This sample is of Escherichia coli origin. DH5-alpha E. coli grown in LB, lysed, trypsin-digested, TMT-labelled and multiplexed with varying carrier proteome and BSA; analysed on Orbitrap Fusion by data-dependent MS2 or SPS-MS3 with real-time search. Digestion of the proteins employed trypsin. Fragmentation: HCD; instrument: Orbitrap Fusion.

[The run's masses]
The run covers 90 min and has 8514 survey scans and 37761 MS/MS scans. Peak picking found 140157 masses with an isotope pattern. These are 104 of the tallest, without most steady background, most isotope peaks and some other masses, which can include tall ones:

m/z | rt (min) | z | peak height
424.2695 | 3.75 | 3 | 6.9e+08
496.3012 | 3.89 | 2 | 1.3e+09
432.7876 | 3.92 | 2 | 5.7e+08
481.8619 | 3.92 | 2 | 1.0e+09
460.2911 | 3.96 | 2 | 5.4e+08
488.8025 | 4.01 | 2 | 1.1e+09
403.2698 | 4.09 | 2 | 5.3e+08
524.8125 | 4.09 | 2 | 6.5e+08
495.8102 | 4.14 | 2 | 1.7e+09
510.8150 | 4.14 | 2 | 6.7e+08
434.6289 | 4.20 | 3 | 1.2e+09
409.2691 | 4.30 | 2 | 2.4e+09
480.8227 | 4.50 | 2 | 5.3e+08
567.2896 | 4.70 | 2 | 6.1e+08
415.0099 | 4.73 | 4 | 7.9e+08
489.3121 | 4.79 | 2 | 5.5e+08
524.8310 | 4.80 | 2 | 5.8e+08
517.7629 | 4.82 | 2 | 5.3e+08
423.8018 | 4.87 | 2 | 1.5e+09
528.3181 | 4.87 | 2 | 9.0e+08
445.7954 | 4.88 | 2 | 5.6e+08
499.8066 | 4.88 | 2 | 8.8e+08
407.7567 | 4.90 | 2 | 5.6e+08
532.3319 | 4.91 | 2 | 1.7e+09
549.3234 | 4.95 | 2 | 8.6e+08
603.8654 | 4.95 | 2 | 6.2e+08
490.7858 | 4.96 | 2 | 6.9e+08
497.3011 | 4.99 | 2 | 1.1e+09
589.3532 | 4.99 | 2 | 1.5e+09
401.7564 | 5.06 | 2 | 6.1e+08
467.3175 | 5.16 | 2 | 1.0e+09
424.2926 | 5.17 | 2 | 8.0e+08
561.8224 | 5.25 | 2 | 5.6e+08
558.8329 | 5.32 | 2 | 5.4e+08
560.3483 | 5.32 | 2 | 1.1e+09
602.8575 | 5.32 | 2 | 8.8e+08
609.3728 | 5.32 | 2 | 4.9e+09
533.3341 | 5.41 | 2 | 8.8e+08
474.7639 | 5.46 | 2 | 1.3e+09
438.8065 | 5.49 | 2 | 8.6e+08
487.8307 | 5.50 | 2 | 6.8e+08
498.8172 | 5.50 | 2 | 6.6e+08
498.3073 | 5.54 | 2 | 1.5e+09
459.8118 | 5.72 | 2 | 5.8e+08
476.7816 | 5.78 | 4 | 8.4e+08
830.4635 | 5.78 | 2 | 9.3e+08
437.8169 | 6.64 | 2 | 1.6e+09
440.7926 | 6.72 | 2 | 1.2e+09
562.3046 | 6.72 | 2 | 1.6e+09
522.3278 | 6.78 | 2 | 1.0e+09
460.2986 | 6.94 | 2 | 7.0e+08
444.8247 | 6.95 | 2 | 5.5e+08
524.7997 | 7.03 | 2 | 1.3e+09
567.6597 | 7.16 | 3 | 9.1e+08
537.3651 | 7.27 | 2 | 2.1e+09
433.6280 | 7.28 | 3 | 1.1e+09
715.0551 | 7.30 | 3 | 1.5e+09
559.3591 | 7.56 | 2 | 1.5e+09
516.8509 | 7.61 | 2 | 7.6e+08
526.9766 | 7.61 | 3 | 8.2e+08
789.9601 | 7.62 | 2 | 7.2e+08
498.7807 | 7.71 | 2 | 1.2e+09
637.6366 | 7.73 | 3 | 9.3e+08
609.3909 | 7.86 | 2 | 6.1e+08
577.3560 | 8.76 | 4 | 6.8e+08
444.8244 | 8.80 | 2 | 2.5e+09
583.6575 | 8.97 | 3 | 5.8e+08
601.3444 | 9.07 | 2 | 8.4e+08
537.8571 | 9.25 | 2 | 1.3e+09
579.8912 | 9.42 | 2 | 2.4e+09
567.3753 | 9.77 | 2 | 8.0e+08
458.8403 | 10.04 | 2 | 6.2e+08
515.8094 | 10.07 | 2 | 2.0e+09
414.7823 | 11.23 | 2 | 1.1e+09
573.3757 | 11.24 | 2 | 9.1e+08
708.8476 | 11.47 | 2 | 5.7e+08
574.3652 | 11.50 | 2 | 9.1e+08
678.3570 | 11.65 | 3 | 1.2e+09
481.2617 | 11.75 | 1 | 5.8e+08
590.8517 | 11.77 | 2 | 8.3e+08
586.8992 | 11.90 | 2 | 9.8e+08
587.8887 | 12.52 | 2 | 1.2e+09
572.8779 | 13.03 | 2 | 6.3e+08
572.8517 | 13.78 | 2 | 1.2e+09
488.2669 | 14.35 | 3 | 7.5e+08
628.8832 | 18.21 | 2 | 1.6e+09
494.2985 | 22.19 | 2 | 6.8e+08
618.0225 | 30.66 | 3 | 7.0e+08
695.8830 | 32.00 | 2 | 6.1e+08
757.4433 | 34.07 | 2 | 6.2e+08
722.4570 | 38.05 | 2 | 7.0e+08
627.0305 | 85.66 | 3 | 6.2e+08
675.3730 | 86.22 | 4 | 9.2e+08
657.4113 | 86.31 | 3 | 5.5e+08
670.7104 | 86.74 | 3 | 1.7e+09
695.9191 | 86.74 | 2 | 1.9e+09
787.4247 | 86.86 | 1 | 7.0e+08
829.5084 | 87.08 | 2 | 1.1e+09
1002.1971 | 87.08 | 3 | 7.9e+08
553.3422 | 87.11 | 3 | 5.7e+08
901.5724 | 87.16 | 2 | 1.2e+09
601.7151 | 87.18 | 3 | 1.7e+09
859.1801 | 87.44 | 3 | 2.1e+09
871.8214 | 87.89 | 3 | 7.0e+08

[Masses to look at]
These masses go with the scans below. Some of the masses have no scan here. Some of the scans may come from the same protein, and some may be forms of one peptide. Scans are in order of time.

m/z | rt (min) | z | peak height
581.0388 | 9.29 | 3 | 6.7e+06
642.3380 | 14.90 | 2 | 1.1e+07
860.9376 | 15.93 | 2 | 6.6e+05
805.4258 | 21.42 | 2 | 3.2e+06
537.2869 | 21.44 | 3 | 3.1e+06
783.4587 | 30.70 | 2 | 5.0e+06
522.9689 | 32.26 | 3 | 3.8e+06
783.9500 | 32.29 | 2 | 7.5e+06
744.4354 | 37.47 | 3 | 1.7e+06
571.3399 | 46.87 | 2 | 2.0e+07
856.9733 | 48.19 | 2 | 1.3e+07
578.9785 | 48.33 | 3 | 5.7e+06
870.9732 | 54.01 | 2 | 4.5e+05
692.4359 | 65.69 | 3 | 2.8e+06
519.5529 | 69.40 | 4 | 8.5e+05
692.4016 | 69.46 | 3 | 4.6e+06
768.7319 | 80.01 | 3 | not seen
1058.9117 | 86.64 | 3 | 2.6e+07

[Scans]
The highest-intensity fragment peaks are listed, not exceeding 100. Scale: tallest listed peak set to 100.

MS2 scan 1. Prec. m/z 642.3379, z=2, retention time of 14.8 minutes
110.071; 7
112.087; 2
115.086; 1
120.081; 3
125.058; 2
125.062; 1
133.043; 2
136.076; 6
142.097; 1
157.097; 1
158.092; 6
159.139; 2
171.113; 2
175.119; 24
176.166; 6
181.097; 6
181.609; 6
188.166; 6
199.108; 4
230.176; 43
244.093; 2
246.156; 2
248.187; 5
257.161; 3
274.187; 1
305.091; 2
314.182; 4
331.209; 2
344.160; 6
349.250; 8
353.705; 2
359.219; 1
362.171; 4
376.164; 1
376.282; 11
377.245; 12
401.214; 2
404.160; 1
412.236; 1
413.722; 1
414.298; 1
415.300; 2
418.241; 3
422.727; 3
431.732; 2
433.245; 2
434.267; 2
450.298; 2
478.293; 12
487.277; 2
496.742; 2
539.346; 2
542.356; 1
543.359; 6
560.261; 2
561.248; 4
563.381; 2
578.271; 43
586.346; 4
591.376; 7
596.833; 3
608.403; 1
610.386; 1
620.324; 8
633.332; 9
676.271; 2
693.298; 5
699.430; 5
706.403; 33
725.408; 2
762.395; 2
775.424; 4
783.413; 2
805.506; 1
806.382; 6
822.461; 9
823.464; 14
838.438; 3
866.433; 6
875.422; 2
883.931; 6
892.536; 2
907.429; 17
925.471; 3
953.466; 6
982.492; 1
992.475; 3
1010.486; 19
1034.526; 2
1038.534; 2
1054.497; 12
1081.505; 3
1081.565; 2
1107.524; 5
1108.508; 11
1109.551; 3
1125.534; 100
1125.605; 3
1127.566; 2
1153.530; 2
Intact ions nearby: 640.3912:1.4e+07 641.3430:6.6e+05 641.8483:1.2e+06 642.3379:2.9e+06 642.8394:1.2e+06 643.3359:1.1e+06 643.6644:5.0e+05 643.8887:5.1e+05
Peak annotations: 112.09 imm(R-NH3) | 120.08 imm(F) | 133.04 imm(C(cam)) | 158.09 y1-NH3 | 175.12 y1 | 257.16 y2-NH3 | 274.19 y2 | 305.09 int. C[Carbamidomethyl]SG | 314.18 y3-NH3 | 331.21 y3 | 401.21 y4-NH3 | 404.16 int. C[Carbamidomethyl]SGV | 418.24 y4 | 450.30 a2 | 478.29 b2 | 560.26 y5-H2O | 561.25 y5-NH3 | 563.38 a3 | 578.27 y5 | 591.38 b3 | 633.33 prec-H2O²⁺ | 676.27 y6-NH3 | 693.30 y6 | 706.40 b4 | 806.38 y7 | 838.44 a5 | 866.43 b5 | 907.43 y8 | 925.47 a6 | 953.47 b6 | 982.49 a7 | 992.48 b7-H2O | 1010.49 b7 | 1109.55 b8
Peptide: [TMT6plex]-FTIDC[Carbamidomethyl]SGVR
Probability: 99%
Runners-up: nothing close

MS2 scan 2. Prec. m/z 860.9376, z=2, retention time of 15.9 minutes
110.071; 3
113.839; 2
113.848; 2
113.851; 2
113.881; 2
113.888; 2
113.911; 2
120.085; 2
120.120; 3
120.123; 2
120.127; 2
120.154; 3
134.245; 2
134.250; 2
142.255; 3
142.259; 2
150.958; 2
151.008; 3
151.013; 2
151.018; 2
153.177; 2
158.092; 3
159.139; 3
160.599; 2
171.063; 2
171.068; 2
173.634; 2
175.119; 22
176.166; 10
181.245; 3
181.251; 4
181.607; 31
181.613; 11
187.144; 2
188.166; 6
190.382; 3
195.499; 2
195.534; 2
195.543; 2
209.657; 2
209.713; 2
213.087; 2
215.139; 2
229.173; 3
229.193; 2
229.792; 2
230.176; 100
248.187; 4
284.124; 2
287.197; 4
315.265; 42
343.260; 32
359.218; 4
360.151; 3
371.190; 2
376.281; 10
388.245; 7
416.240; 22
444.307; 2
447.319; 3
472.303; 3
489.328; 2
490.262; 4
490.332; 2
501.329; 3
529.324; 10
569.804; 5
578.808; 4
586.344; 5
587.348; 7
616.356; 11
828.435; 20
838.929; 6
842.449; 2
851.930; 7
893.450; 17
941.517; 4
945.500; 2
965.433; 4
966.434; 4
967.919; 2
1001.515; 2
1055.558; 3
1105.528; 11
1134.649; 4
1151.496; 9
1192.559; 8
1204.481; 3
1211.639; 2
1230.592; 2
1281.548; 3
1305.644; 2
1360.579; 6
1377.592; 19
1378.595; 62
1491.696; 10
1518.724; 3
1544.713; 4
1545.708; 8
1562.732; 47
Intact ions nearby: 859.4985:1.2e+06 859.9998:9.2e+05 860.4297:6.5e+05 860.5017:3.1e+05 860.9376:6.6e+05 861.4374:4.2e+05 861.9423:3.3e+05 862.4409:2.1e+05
Peak annotations: 158.09 y1-NH3 | 175.12 y1 | 388.25 a2 | 416.24 b2 | 501.33 a3 | 529.32 b3 | 616.36 b4 | 828.44 b6 | 851.93 prec-H2O²⁺ | 893.45 y8 | 941.52 b7 | 1055.56 b8 | 1105.53 y10 | 1192.56 y11 | 1305.64 y12
Peptide: [TMT6plex]-GEISPDINTAMTSR
Probability: 90%
Runners-up: nothing close
Apparently also in the isolation window: [TMT6plex]-IPEGESMQELSDR [z=2] - 490.26 y4 | 842.45 b6 | 965.43 y8 | 1151.50 y10 | 1230.59 b9 | 1377.59 y12

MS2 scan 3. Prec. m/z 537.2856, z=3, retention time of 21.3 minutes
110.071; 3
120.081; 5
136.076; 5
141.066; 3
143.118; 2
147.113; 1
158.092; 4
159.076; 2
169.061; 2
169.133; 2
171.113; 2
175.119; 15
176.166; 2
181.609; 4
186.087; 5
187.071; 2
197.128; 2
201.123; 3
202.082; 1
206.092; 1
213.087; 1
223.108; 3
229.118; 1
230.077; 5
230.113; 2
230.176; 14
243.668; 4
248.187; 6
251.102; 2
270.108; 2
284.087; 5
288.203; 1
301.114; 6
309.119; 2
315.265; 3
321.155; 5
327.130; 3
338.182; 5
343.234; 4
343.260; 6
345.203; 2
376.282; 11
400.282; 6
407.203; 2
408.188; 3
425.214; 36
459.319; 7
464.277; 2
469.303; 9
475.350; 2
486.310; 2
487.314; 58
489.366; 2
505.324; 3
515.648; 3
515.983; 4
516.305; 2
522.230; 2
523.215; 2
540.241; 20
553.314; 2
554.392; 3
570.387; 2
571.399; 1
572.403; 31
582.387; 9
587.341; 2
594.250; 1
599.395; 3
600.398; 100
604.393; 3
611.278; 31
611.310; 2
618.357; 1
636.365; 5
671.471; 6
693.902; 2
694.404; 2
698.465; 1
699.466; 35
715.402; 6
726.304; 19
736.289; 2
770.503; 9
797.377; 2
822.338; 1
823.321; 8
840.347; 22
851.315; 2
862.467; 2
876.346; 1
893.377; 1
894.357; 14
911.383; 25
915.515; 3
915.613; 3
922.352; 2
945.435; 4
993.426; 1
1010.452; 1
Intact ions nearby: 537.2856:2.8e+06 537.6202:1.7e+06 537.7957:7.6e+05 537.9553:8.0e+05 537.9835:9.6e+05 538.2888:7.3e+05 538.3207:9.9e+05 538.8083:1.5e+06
Peak annotations: 136.08 imm(Y) | 143.12 int. VA-CO | 158.09 y1-NH3 | 159.08 int. DA-CO | 171.11 int. VA | 175.12 y1 | 186.09 int. AN | 187.07 int. DA | 201.12 int. SL | 202.08 int. ND-CO | 223.11 int. SY-CO | 230.08 int. ND | 251.10 int. SY | 301.11 int. AND | 321.16 y2-NH3 | 338.18 y2 | 407.20 y3-H2O | 408.19 y3-NH3 | 425.21 y3 | 522.23 y4-H2O | 523.22 y4-NH3 | 540.24 y4 | 594.25 y5-NH3 | 600.40 b4 | 611.28 y5 | 699.47 b5 | 726.30 y6 | 770.50 b6 | 822.34 y7-H2O | 823.32 y7-NH3 | 840.35 y7 | 893.38 y8-H2O | 894.36 y8-NH3 | 911.38 y8 | 993.43 y9-NH3 | 1010.45 y9
Peptide: [TMT6plex]-IGSLVANDADSYR
Probability: 99%
Runners-up: nothing close

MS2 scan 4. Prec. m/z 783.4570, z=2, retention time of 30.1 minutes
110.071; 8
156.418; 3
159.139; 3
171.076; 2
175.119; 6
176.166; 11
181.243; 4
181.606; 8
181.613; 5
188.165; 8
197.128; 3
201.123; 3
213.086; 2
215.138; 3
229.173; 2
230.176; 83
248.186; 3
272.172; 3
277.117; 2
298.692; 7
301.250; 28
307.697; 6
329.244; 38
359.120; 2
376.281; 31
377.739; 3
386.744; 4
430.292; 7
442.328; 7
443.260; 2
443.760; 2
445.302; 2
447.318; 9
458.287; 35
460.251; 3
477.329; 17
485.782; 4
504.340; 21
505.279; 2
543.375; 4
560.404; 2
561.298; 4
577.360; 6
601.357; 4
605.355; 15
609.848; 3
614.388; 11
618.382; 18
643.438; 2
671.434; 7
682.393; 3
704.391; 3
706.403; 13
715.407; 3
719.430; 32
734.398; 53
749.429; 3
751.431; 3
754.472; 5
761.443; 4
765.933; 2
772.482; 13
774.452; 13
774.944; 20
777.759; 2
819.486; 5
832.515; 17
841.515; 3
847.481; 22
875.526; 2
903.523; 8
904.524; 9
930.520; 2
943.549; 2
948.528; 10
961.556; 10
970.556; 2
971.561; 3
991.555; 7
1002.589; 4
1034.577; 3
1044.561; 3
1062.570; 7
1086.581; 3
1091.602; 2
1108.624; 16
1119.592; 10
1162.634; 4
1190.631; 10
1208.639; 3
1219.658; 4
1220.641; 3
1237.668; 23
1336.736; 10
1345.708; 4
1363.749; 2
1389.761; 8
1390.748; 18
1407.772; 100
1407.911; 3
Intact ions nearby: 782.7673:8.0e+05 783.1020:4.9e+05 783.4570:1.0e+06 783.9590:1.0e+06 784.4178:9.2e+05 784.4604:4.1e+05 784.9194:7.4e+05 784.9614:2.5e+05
Peak annotations: 197.13 int. IT-H2O | 215.14 int. IT | 301.25 a1 | 329.24 b1 | 376.28 y1 | 430.29 a2 | 447.32 y2 | 458.29 b2 | 504.34 y3 | 577.36 a3 | 601.36 y4-NH3 | 605.36 b3 | 618.38 y4 | 706.40 a4 | 719.43 y5 | 734.40 b4 | 774.45 prec-H2O²⁺ | 774.94 prec-NH3²⁺ | 819.49 a5 | 832.52 y6 | 847.48 b5 | 930.52 b6-H2O | 943.55 y7-H2O | 948.53 b6 | 961.56 y7 | 1034.58 a7 | 1044.56 b7-H2O | 1062.57 b7 | 1091.60 y8-NH3 | 1108.62 y8 | 1119.59 b8 | 1162.63 a9 | 1190.63 b9 | 1219.66 y9-H2O | 1220.64 y9-NH3 | 1237.67 y9
Peptide: [TMT6plex]-VEFEITNGAK[TMT6plex]
Probability: 99%
Runners-up: nothing close
Apparently also in the isolation window: [TMT6plex]-VLTQTMVTSADEGGLHTK[TMT6plex] [z=3] - 442.33 b2 | 477.33 y2 | 543.38 b3 | 614.39 y3 | 671.43 b4 | 772.48 b5 | 841.52 y6 | 903.52 b6 | 970.56 y7 | 1002.59 b7

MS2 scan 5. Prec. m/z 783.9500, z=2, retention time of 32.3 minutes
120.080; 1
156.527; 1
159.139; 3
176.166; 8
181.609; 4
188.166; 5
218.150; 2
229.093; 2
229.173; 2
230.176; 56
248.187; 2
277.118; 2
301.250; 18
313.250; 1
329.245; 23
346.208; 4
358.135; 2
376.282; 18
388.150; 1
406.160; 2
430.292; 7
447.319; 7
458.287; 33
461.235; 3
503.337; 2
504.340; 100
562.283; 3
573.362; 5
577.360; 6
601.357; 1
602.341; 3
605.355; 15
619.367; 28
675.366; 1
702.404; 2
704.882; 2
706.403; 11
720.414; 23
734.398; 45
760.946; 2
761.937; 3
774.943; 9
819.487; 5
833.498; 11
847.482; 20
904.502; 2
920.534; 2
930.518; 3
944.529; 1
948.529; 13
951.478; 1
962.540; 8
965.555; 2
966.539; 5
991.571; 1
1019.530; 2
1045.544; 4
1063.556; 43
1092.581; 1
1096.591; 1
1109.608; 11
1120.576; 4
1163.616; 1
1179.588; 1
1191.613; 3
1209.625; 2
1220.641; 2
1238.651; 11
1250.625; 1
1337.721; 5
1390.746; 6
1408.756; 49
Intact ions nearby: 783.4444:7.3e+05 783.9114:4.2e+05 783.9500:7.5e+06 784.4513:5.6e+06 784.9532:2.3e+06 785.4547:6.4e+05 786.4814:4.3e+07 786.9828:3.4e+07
Compared with scan 4, this peptide measures about 0.99 Da heavier. Shared peaks include scan 4's b2, b3, b4, b5, b6, y1, y2 and y3. Moved by the same mass: scan 4's b7 to 1063.56, b8 to 1120.58, b9 to 1191.61, y4 to 619.37, y5 to 720.41.
Peak annotations: 120.08 imm(F) | 277.12 int. EF | 301.25 a1 | 329.25 b1 | 376.28 y1 | 430.29 a2 | 447.32 y2 | 458.29 b2 | 504.34 y3 | 577.36 a3 | 601.36 y4-H2O | 602.34 y4-NH3 | 605.36 b3 | 619.37 y4 | 702.40 y5-H2O | 706.40 a4 | 720.41 y5 | 734.40 b4 | 774.94 prec-H2O²⁺ | 819.49 a5 | 833.50 y6 | 847.48 b5 | 920.53 a6 | 930.52 b6-H2O | 944.53 y7-H2O | 948.53 b6 | 962.54 y7 | 1045.54 b7-H2O | 1063.56 b7 | 1092.58 y8-NH3 | 1109.61 y8 | 1120.58 b8 | 1163.62 a9 | 1191.61 b9 | 1220.64 y9-H2O | 1238.65 y9
Peptide: [TMT6plex]-VEFEITN[Deamidated]GAK[TMT6plex]
Probability: 99%
Runners-up: nothing close

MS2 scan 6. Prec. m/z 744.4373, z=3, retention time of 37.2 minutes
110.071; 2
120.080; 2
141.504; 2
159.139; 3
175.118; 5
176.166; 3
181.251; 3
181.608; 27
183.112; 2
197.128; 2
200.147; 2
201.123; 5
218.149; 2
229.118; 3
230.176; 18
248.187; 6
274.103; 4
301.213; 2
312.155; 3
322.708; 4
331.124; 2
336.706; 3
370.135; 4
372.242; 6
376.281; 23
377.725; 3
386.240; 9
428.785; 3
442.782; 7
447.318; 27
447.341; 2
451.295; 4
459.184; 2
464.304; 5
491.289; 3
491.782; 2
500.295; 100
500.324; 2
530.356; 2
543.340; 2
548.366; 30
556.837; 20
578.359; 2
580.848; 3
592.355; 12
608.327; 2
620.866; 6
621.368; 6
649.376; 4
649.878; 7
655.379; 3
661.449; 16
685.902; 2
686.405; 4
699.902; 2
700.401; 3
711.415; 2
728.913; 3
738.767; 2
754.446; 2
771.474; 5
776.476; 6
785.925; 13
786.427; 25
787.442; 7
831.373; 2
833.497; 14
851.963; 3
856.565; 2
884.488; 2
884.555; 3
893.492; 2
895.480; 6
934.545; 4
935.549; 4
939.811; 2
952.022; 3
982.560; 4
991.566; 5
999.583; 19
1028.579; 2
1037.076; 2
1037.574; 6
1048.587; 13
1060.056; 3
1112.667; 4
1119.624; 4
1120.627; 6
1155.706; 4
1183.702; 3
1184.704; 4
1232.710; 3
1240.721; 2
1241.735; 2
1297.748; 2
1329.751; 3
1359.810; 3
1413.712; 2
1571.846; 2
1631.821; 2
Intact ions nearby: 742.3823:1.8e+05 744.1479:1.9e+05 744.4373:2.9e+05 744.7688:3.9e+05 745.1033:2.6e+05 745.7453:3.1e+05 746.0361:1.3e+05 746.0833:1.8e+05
Peak annotations: 183.11 int. TV-H2O | 201.12 int. TV | 229.12 int. LD | 274.10 int. TGD | 331.12 int. GTGD | 336.71 b4²⁺ | 376.28 y1 | 377.73 b5-NH3²⁺ | 386.24 b5²⁺ | 442.78 b6²⁺ | 447.32 y2 | 491.29 b7-H2O²⁺ | 491.78 b7-NH3²⁺ | 500.30 b7²⁺ | 530.36 y3-H2O | 548.37 y3 | 556.84 b8²⁺ | 592.36 b9²⁺ | 620.87 b10²⁺ | 621.37 b10²⁺+i | 649.38 b11²⁺ | 655.38 b4-NH3 | 661.45 y4 | 699.90 b12²⁺ | 754.45 b5-NH3 | 771.47 b5 | 776.48 y5 | 785.93 b14²⁺ | 833.50 y6 | 856.57 a6 | 884.49 b16-NH3²⁺ | 884.56 b6 | 934.55 y7 | 935.55 y7+i | 982.56 b7-NH3 | 991.57 y8 | 999.58 b7 | 1048.59 y9 | 1112.67 b8 | 1119.62 y10 | 1120.63 y10+i | 1155.71 a9 | 1183.70 b9 | 1184.70 b9+i | 1232.71 y11 | 1240.72 b10 | 1297.75 b11
Peptide: [TMT6plex]-RGQTVLDLAGGTGDLTAK[TMT6plex]
Probability: 99%
Runners-up: nothing close

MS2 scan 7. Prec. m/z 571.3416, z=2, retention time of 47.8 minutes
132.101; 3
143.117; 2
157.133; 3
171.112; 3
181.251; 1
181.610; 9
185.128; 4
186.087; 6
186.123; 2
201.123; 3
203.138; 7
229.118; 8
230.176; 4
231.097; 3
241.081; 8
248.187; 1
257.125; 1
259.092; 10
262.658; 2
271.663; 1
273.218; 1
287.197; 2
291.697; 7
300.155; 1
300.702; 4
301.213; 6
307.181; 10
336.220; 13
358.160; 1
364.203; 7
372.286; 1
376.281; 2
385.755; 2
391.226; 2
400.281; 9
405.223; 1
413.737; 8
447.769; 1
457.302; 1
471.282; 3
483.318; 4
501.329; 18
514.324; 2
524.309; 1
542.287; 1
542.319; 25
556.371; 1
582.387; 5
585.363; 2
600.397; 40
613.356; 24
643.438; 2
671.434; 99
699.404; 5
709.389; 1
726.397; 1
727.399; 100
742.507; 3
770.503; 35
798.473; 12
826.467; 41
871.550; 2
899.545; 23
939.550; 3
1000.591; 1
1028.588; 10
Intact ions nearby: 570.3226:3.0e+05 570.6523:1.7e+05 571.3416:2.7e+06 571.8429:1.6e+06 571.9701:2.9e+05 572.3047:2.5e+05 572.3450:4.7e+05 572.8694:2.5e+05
Peak annotations: 132.10 y1 | 185.13 y2-H2O | 203.14 y2 | 257.13 int. AAN | 287.20 b1 | 471.28 b3 | 514.32 a4 | 524.31 b4-H2O | 542.32 b4 | 585.36 a5 | 613.36 b5 | 699.40 a6 | 709.39 b6-H2O | 727.40 b6 | 798.47 a7 | 826.47 b7 | 939.55 b8
Peptide: [TMT6plex]-GPSAANVIAL
Probability: 90%
Runners-up: nothing close

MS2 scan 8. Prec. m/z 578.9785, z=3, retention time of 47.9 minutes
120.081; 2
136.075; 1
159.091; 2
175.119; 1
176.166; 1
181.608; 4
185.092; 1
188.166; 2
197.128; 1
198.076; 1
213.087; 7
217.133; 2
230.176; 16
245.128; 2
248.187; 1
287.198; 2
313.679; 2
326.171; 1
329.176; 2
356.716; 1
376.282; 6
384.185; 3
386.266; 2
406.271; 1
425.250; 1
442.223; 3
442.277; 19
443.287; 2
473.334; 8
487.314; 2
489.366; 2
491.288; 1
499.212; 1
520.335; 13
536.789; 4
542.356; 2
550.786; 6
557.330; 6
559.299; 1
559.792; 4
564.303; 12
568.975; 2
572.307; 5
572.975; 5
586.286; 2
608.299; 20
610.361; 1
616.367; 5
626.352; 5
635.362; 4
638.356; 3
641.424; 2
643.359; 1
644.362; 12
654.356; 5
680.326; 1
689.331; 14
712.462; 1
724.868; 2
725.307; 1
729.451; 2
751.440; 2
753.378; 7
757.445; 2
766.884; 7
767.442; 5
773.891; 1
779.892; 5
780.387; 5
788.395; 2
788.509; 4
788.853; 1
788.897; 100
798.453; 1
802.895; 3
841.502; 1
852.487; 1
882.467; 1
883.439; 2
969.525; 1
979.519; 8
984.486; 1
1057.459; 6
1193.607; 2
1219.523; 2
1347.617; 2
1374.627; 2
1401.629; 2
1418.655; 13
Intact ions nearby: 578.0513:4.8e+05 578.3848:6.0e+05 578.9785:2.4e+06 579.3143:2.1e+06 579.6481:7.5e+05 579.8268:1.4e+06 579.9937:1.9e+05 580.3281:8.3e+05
Peak annotations: 120.08 imm(F) | 287.20 b1 | 376.28 y1 | 406.27 a2 | 442.22 y6²⁺ | 491.29 b3 | 520.34 y3 | 572.98 prec-H2O³⁺ | 610.36 a4 | 635.36 y4 | 638.36 b4 | 724.87 y11²⁺ | 751.44 b5 | 852.49 b6 | 883.44 y6 | 984.49 y7
Peptide: [TMT6plex]-GFGFITPEDGSK[TMT6plex] with a sodium ion in place of a proton (+21.982 Da) (unlocalised)
Probability: 40%
Runners-up: nothing close

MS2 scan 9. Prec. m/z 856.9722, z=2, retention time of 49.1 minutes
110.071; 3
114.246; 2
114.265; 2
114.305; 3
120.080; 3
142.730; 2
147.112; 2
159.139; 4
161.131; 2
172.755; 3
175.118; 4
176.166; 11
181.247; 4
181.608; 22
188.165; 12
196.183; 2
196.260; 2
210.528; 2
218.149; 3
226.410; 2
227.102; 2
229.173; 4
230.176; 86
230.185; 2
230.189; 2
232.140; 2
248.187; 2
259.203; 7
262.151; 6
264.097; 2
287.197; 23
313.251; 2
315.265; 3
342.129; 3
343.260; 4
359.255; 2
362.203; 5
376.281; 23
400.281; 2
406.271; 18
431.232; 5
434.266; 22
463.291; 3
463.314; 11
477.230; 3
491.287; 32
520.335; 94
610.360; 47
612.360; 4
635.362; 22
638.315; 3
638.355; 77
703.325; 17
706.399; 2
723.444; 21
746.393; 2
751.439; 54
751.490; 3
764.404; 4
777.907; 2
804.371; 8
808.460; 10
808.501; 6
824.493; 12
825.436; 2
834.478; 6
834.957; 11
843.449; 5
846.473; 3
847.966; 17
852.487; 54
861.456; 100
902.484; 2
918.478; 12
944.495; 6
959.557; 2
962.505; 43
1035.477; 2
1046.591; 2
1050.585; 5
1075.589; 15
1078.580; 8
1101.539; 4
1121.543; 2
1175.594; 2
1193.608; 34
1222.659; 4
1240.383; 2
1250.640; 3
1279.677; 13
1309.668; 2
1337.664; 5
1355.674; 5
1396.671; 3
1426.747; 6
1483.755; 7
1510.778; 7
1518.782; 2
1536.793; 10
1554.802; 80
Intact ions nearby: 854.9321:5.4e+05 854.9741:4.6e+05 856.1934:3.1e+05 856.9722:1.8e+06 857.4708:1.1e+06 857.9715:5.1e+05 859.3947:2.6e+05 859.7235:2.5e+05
Peak annotations: 120.08 imm(F) | 227.10 int. PE | 259.20 a1 | 287.20 b1 | 342.13 int. PED | 359.26 y1-NH3 | 376.28 y1 | 406.27 a2 | 431.23 y6²⁺ | 434.27 b2 | 463.29 a3 | 463.31 y2 | 491.29 b3 | 520.34 y3 | 610.36 a4 | 635.36 y4 | 638.36 b4 | 723.44 a5 | 746.39 y5-H2O | 751.44 b5 | 764.40 y5 | 824.49 a6 | 834.48 b6-H2O | 843.45 y6-H2O | 847.97 prec-H2O²⁺ | 852.49 b6 | 861.46 y6 | 944.50 y7-H2O | 962.51 y7 | 1050.59 a8 | 1075.59 y8 | 1078.58 b8 | 1175.59 b9-H2O | 1193.61 b9 | 1222.66 y9 | 1250.64 b10 | 1279.68 y10 | 1309.67 a11 | 1337.66 b11 | 1426.75 y11
Peptide: [TMT6plex]-GFGFITPEDGSK[TMT6plex]
Probability: 99%
Runners-up: nothing close

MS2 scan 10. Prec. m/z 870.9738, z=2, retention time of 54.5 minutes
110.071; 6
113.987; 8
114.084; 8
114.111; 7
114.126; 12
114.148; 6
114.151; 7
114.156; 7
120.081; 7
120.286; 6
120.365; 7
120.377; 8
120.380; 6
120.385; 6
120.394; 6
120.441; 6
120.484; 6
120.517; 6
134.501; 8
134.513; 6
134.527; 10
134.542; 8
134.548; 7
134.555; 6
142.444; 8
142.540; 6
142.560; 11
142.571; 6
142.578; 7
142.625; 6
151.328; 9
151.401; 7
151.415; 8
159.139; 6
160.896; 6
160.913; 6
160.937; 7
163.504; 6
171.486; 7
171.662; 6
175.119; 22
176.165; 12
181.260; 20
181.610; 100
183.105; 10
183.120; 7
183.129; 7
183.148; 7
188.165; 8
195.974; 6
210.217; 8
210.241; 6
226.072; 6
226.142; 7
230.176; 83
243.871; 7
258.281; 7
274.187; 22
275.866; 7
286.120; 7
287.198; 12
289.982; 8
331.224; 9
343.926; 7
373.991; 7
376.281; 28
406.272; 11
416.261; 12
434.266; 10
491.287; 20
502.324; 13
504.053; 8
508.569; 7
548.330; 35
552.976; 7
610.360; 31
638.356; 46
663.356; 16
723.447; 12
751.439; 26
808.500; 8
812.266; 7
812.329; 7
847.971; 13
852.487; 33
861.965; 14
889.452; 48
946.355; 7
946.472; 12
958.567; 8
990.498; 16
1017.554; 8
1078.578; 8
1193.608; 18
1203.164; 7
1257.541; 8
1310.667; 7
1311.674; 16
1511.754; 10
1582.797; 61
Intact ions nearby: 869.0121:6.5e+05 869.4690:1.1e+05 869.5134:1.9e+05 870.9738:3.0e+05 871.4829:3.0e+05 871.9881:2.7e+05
Relative to scan 9, this peptide measures about 28.00 Da heavier. Recurring here: that scan's b2, b3, b4, b5, b6, b8, b9 and y1. Shifted by that mass: that scan's y3 to 548.33, y4 to 663.36, y6 to 889.45, y7 to 990.50.
Peak annotations: 120.08 imm(F) | 287.20 b1 | 376.28 y1 | 406.27 a2 | 434.27 b2 | 491.29 b3 | 548.33 y3 | 610.36 a4 | 638.36 b4 | 663.36 y4 | 723.45 a5 | 751.44 b5 | 852.49 b6 | 861.97 prec-H2O²⁺ | 889.45 y6 | 990.50 y7 | 1078.58 b8 | 1193.61 b9
Peptide: [TMT6plex]-GFGFITPEDGS[Formyl]K[TMT6plex]
Probability: 90%
Runners-up: nothing close

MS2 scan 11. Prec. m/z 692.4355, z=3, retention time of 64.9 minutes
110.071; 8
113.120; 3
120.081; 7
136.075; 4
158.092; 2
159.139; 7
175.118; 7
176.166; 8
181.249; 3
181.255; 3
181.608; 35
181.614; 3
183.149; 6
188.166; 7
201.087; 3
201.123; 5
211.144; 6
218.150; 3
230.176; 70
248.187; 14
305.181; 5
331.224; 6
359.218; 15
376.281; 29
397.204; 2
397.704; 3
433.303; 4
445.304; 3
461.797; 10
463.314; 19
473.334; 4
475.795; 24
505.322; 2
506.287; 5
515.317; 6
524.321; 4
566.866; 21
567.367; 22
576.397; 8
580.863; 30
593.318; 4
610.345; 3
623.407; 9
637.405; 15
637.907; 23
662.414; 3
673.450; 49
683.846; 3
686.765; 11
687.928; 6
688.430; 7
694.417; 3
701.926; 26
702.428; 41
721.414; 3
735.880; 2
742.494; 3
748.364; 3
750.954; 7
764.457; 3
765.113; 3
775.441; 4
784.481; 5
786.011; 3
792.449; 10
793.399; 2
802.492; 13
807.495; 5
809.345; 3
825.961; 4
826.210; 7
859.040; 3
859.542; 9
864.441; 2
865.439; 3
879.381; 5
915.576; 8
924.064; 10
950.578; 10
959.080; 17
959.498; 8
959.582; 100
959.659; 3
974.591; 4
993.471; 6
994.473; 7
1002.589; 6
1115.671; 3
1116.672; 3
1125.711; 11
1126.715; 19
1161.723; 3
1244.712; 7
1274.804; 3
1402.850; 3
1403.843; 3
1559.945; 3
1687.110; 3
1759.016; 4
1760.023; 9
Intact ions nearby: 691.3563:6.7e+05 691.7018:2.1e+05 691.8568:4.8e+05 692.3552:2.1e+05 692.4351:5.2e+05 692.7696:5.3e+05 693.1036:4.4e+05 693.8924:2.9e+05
Peak annotations: 120.08 imm(F) | 331.22 a1 | 359.22 b1 | 376.28 y1 | 445.30 y2-H2O | 463.31 y2 | 475.80 b4²⁺ | 506.29 b2 | 515.32 b5-H2O²⁺ | 524.32 b5²⁺ | 576.40 y3 | 580.86 b6²⁺ | 593.32 b3 | 637.41 b7²⁺ | 637.91 b7²⁺+i | 673.45 y4 | 686.77 prec-NH3³⁺ | 701.93 b8²⁺ | 702.43 b8²⁺+i | 784.48 y5-H2O | 802.49 y5 | 859.04 y11²⁺ | 915.58 y6 | 950.58 b4 | 1125.71 y8 | 1402.85 b8 | 1403.84 b8+i
Peptide: [TMT6plex]-EFSK[TMT6plex]PIIEPLSK[TMT6plex]
Probability: 99%
Runners-up: nothing close

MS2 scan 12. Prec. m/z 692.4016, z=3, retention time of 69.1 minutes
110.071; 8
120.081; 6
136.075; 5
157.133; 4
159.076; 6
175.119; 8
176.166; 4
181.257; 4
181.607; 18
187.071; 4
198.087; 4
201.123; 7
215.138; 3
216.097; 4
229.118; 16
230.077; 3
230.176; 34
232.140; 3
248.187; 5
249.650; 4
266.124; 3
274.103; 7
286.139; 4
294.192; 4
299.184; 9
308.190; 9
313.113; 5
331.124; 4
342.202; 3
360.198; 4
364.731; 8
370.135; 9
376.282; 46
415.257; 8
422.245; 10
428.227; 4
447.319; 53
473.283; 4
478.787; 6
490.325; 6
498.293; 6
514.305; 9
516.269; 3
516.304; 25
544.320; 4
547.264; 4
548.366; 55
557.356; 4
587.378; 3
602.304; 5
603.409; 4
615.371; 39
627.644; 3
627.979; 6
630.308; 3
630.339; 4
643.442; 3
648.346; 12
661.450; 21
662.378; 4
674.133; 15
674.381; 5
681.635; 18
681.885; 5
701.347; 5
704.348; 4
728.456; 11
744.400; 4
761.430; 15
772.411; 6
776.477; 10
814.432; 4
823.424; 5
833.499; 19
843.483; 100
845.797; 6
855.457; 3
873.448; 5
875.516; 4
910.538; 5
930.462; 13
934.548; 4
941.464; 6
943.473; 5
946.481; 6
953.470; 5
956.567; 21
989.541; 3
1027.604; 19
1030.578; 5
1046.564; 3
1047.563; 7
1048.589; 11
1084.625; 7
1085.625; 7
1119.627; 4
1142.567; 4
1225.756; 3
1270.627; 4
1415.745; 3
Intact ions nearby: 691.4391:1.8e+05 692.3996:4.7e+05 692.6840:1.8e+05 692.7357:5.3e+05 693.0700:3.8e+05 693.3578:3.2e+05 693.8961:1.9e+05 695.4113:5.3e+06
Compared with scan 6, this peptide measures about 156.11 Da lighter. The peaks in common include that scan's y2, y3, y4, y5, y6, y7, y9 and y10. Moved by the same mass: scan 6's b5 to 615.37 (b4 here), b6 to 728.46 (b5 here), b7 to 843.48 (b6 here), b8 to 956.57 (b7 here), b9 to 1027.60 (b8 here).
Peak annotations: 159.08 int. GT | 201.12 int. TV | 229.12 int. LD | 274.10 int. TGD | 286.14 int. GDL | 331.12 int. GTGD | 342.20 int. LDL | 376.28 y1 | 415.26 b2 | 447.32 y2 | 498.29 b3-H2O | 516.30 b3 | 548.37 y3 | 587.38 a4 | 615.37 b4 | 643.44 y4-H2O | 661.45 y4 | 674.38 y12²⁺ | 728.46 b5 | 776.48 y5 | 833.50 y6 | 843.48 b6 | 934.55 y7 | 956.57 b7 | 1027.60 b8 | 1030.58 y9-H2O | 1048.59 y9 | 1084.63 b9 | 1085.63 b9+i | 1119.63 y10
Peptide: [TMT6plex]-GQTVLDLAGGTGDLTAK[TMT6plex]
Probability: 99%
Runners-up: nothing close

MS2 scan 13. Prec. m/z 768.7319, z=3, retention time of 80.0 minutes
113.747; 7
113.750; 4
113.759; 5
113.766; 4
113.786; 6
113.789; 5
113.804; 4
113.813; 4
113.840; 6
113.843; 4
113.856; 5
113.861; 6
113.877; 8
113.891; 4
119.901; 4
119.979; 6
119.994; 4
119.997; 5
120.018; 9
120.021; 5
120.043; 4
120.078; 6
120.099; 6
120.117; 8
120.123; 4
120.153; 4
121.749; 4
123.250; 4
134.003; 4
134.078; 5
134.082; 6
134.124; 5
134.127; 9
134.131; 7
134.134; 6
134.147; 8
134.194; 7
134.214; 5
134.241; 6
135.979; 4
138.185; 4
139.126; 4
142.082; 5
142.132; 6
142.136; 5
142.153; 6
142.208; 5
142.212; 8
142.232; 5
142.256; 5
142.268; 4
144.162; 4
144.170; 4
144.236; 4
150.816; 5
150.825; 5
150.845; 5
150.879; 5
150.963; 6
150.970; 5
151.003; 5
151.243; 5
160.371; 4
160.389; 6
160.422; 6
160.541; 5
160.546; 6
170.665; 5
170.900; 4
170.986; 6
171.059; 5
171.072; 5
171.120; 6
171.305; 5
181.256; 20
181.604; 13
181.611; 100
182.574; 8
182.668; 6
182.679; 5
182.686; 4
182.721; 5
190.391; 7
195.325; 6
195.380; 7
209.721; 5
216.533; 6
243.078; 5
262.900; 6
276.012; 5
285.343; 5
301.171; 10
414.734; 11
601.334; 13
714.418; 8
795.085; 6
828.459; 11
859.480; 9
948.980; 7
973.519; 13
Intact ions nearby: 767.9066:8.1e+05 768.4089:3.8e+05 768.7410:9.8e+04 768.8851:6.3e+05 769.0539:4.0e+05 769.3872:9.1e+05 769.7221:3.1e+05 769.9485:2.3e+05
Peak annotations: 301.17 b3²⁺ | 414.73 b5²⁺ | 601.33 b3 | 714.42 b4 | 828.46 b5 | 859.48 y8 | 973.52 y9
Peptide: [TMT6plex]-FSHLNPDQYNGAC[Carbamidomethyl]LLGLR
Probability: 90%
Runners-up: nothing close

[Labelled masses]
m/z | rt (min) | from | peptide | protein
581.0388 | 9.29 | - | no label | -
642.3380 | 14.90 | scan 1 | [TMT6plex]-FTIDC[Carbamidomethyl]SGVR | ubiE
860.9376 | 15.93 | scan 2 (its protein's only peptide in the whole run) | [TMT6plex]-GEISPDINTAMTSR | uidR (rests on one peptide)
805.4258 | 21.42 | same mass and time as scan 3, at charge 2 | [TMT6plex]-IGSLVANDADSYR | ubiE
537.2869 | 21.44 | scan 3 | [TMT6plex]-IGSLVANDADSYR | ubiE
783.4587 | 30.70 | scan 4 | [TMT6plex]-VEFEITNGAK[TMT6plex] | cspE
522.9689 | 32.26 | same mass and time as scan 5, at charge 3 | [TMT6plex]-VEFEITN[Deamidated]GAK[TMT6plex] | cspE
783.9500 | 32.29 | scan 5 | [TMT6plex]-VEFEITN[Deamidated]GAK[TMT6plex] | cspE
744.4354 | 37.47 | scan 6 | [TMT6plex]-RGQTVLDLAGGTGDLTAK[TMT6plex] | ubiE
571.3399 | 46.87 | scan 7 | [TMT6plex]-GPSAANVIAL | cspE
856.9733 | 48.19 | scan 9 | [TMT6plex]-GFGFITPEDGSK[TMT6plex] | cspE
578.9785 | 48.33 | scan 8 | [TMT6plex]-GFGFITPEDGSK[TMT6plex] + a sodium ion in place of a proton (+21.982 Da) (site open) (only a guess) | cspE, if the peptide is right
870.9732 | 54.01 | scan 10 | [TMT6plex]-GFGFITPEDGS[Formyl]K[TMT6plex] | cspE
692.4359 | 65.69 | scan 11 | [TMT6plex]-EFSK[TMT6plex]PIIEPLSK[TMT6plex] | ubiE
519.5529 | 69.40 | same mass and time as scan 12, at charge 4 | [TMT6plex]-GQTVLDLAGGTGDLTAK[TMT6plex] | ubiE
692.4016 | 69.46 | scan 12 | [TMT6plex]-GQTVLDLAGGTGDLTAK[TMT6plex] | ubiE
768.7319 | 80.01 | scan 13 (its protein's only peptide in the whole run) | [TMT6plex]-FSHLNPDQYNGAC[Carbamidomethyl]LLGLR | plsX (rests on one peptide)
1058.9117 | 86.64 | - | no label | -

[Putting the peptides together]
- Scans 1, 3, 6, 11 and 12: 5 peptides of Ubiquinone/menaquinone biosynthesis C-methyltransferase UbiE (ubiE, P0A888). These scans cover residues 54-80, 170-181 and 194-206 of its 251 residues.
- Scans 4, 5, 7, 9 and 10: 3 peptides of Cold shock-like protein CspE (cspE, P0A974). These scans cover residues 16-27 and 50-69 of its 69 residues. Scan 8 may belong here too.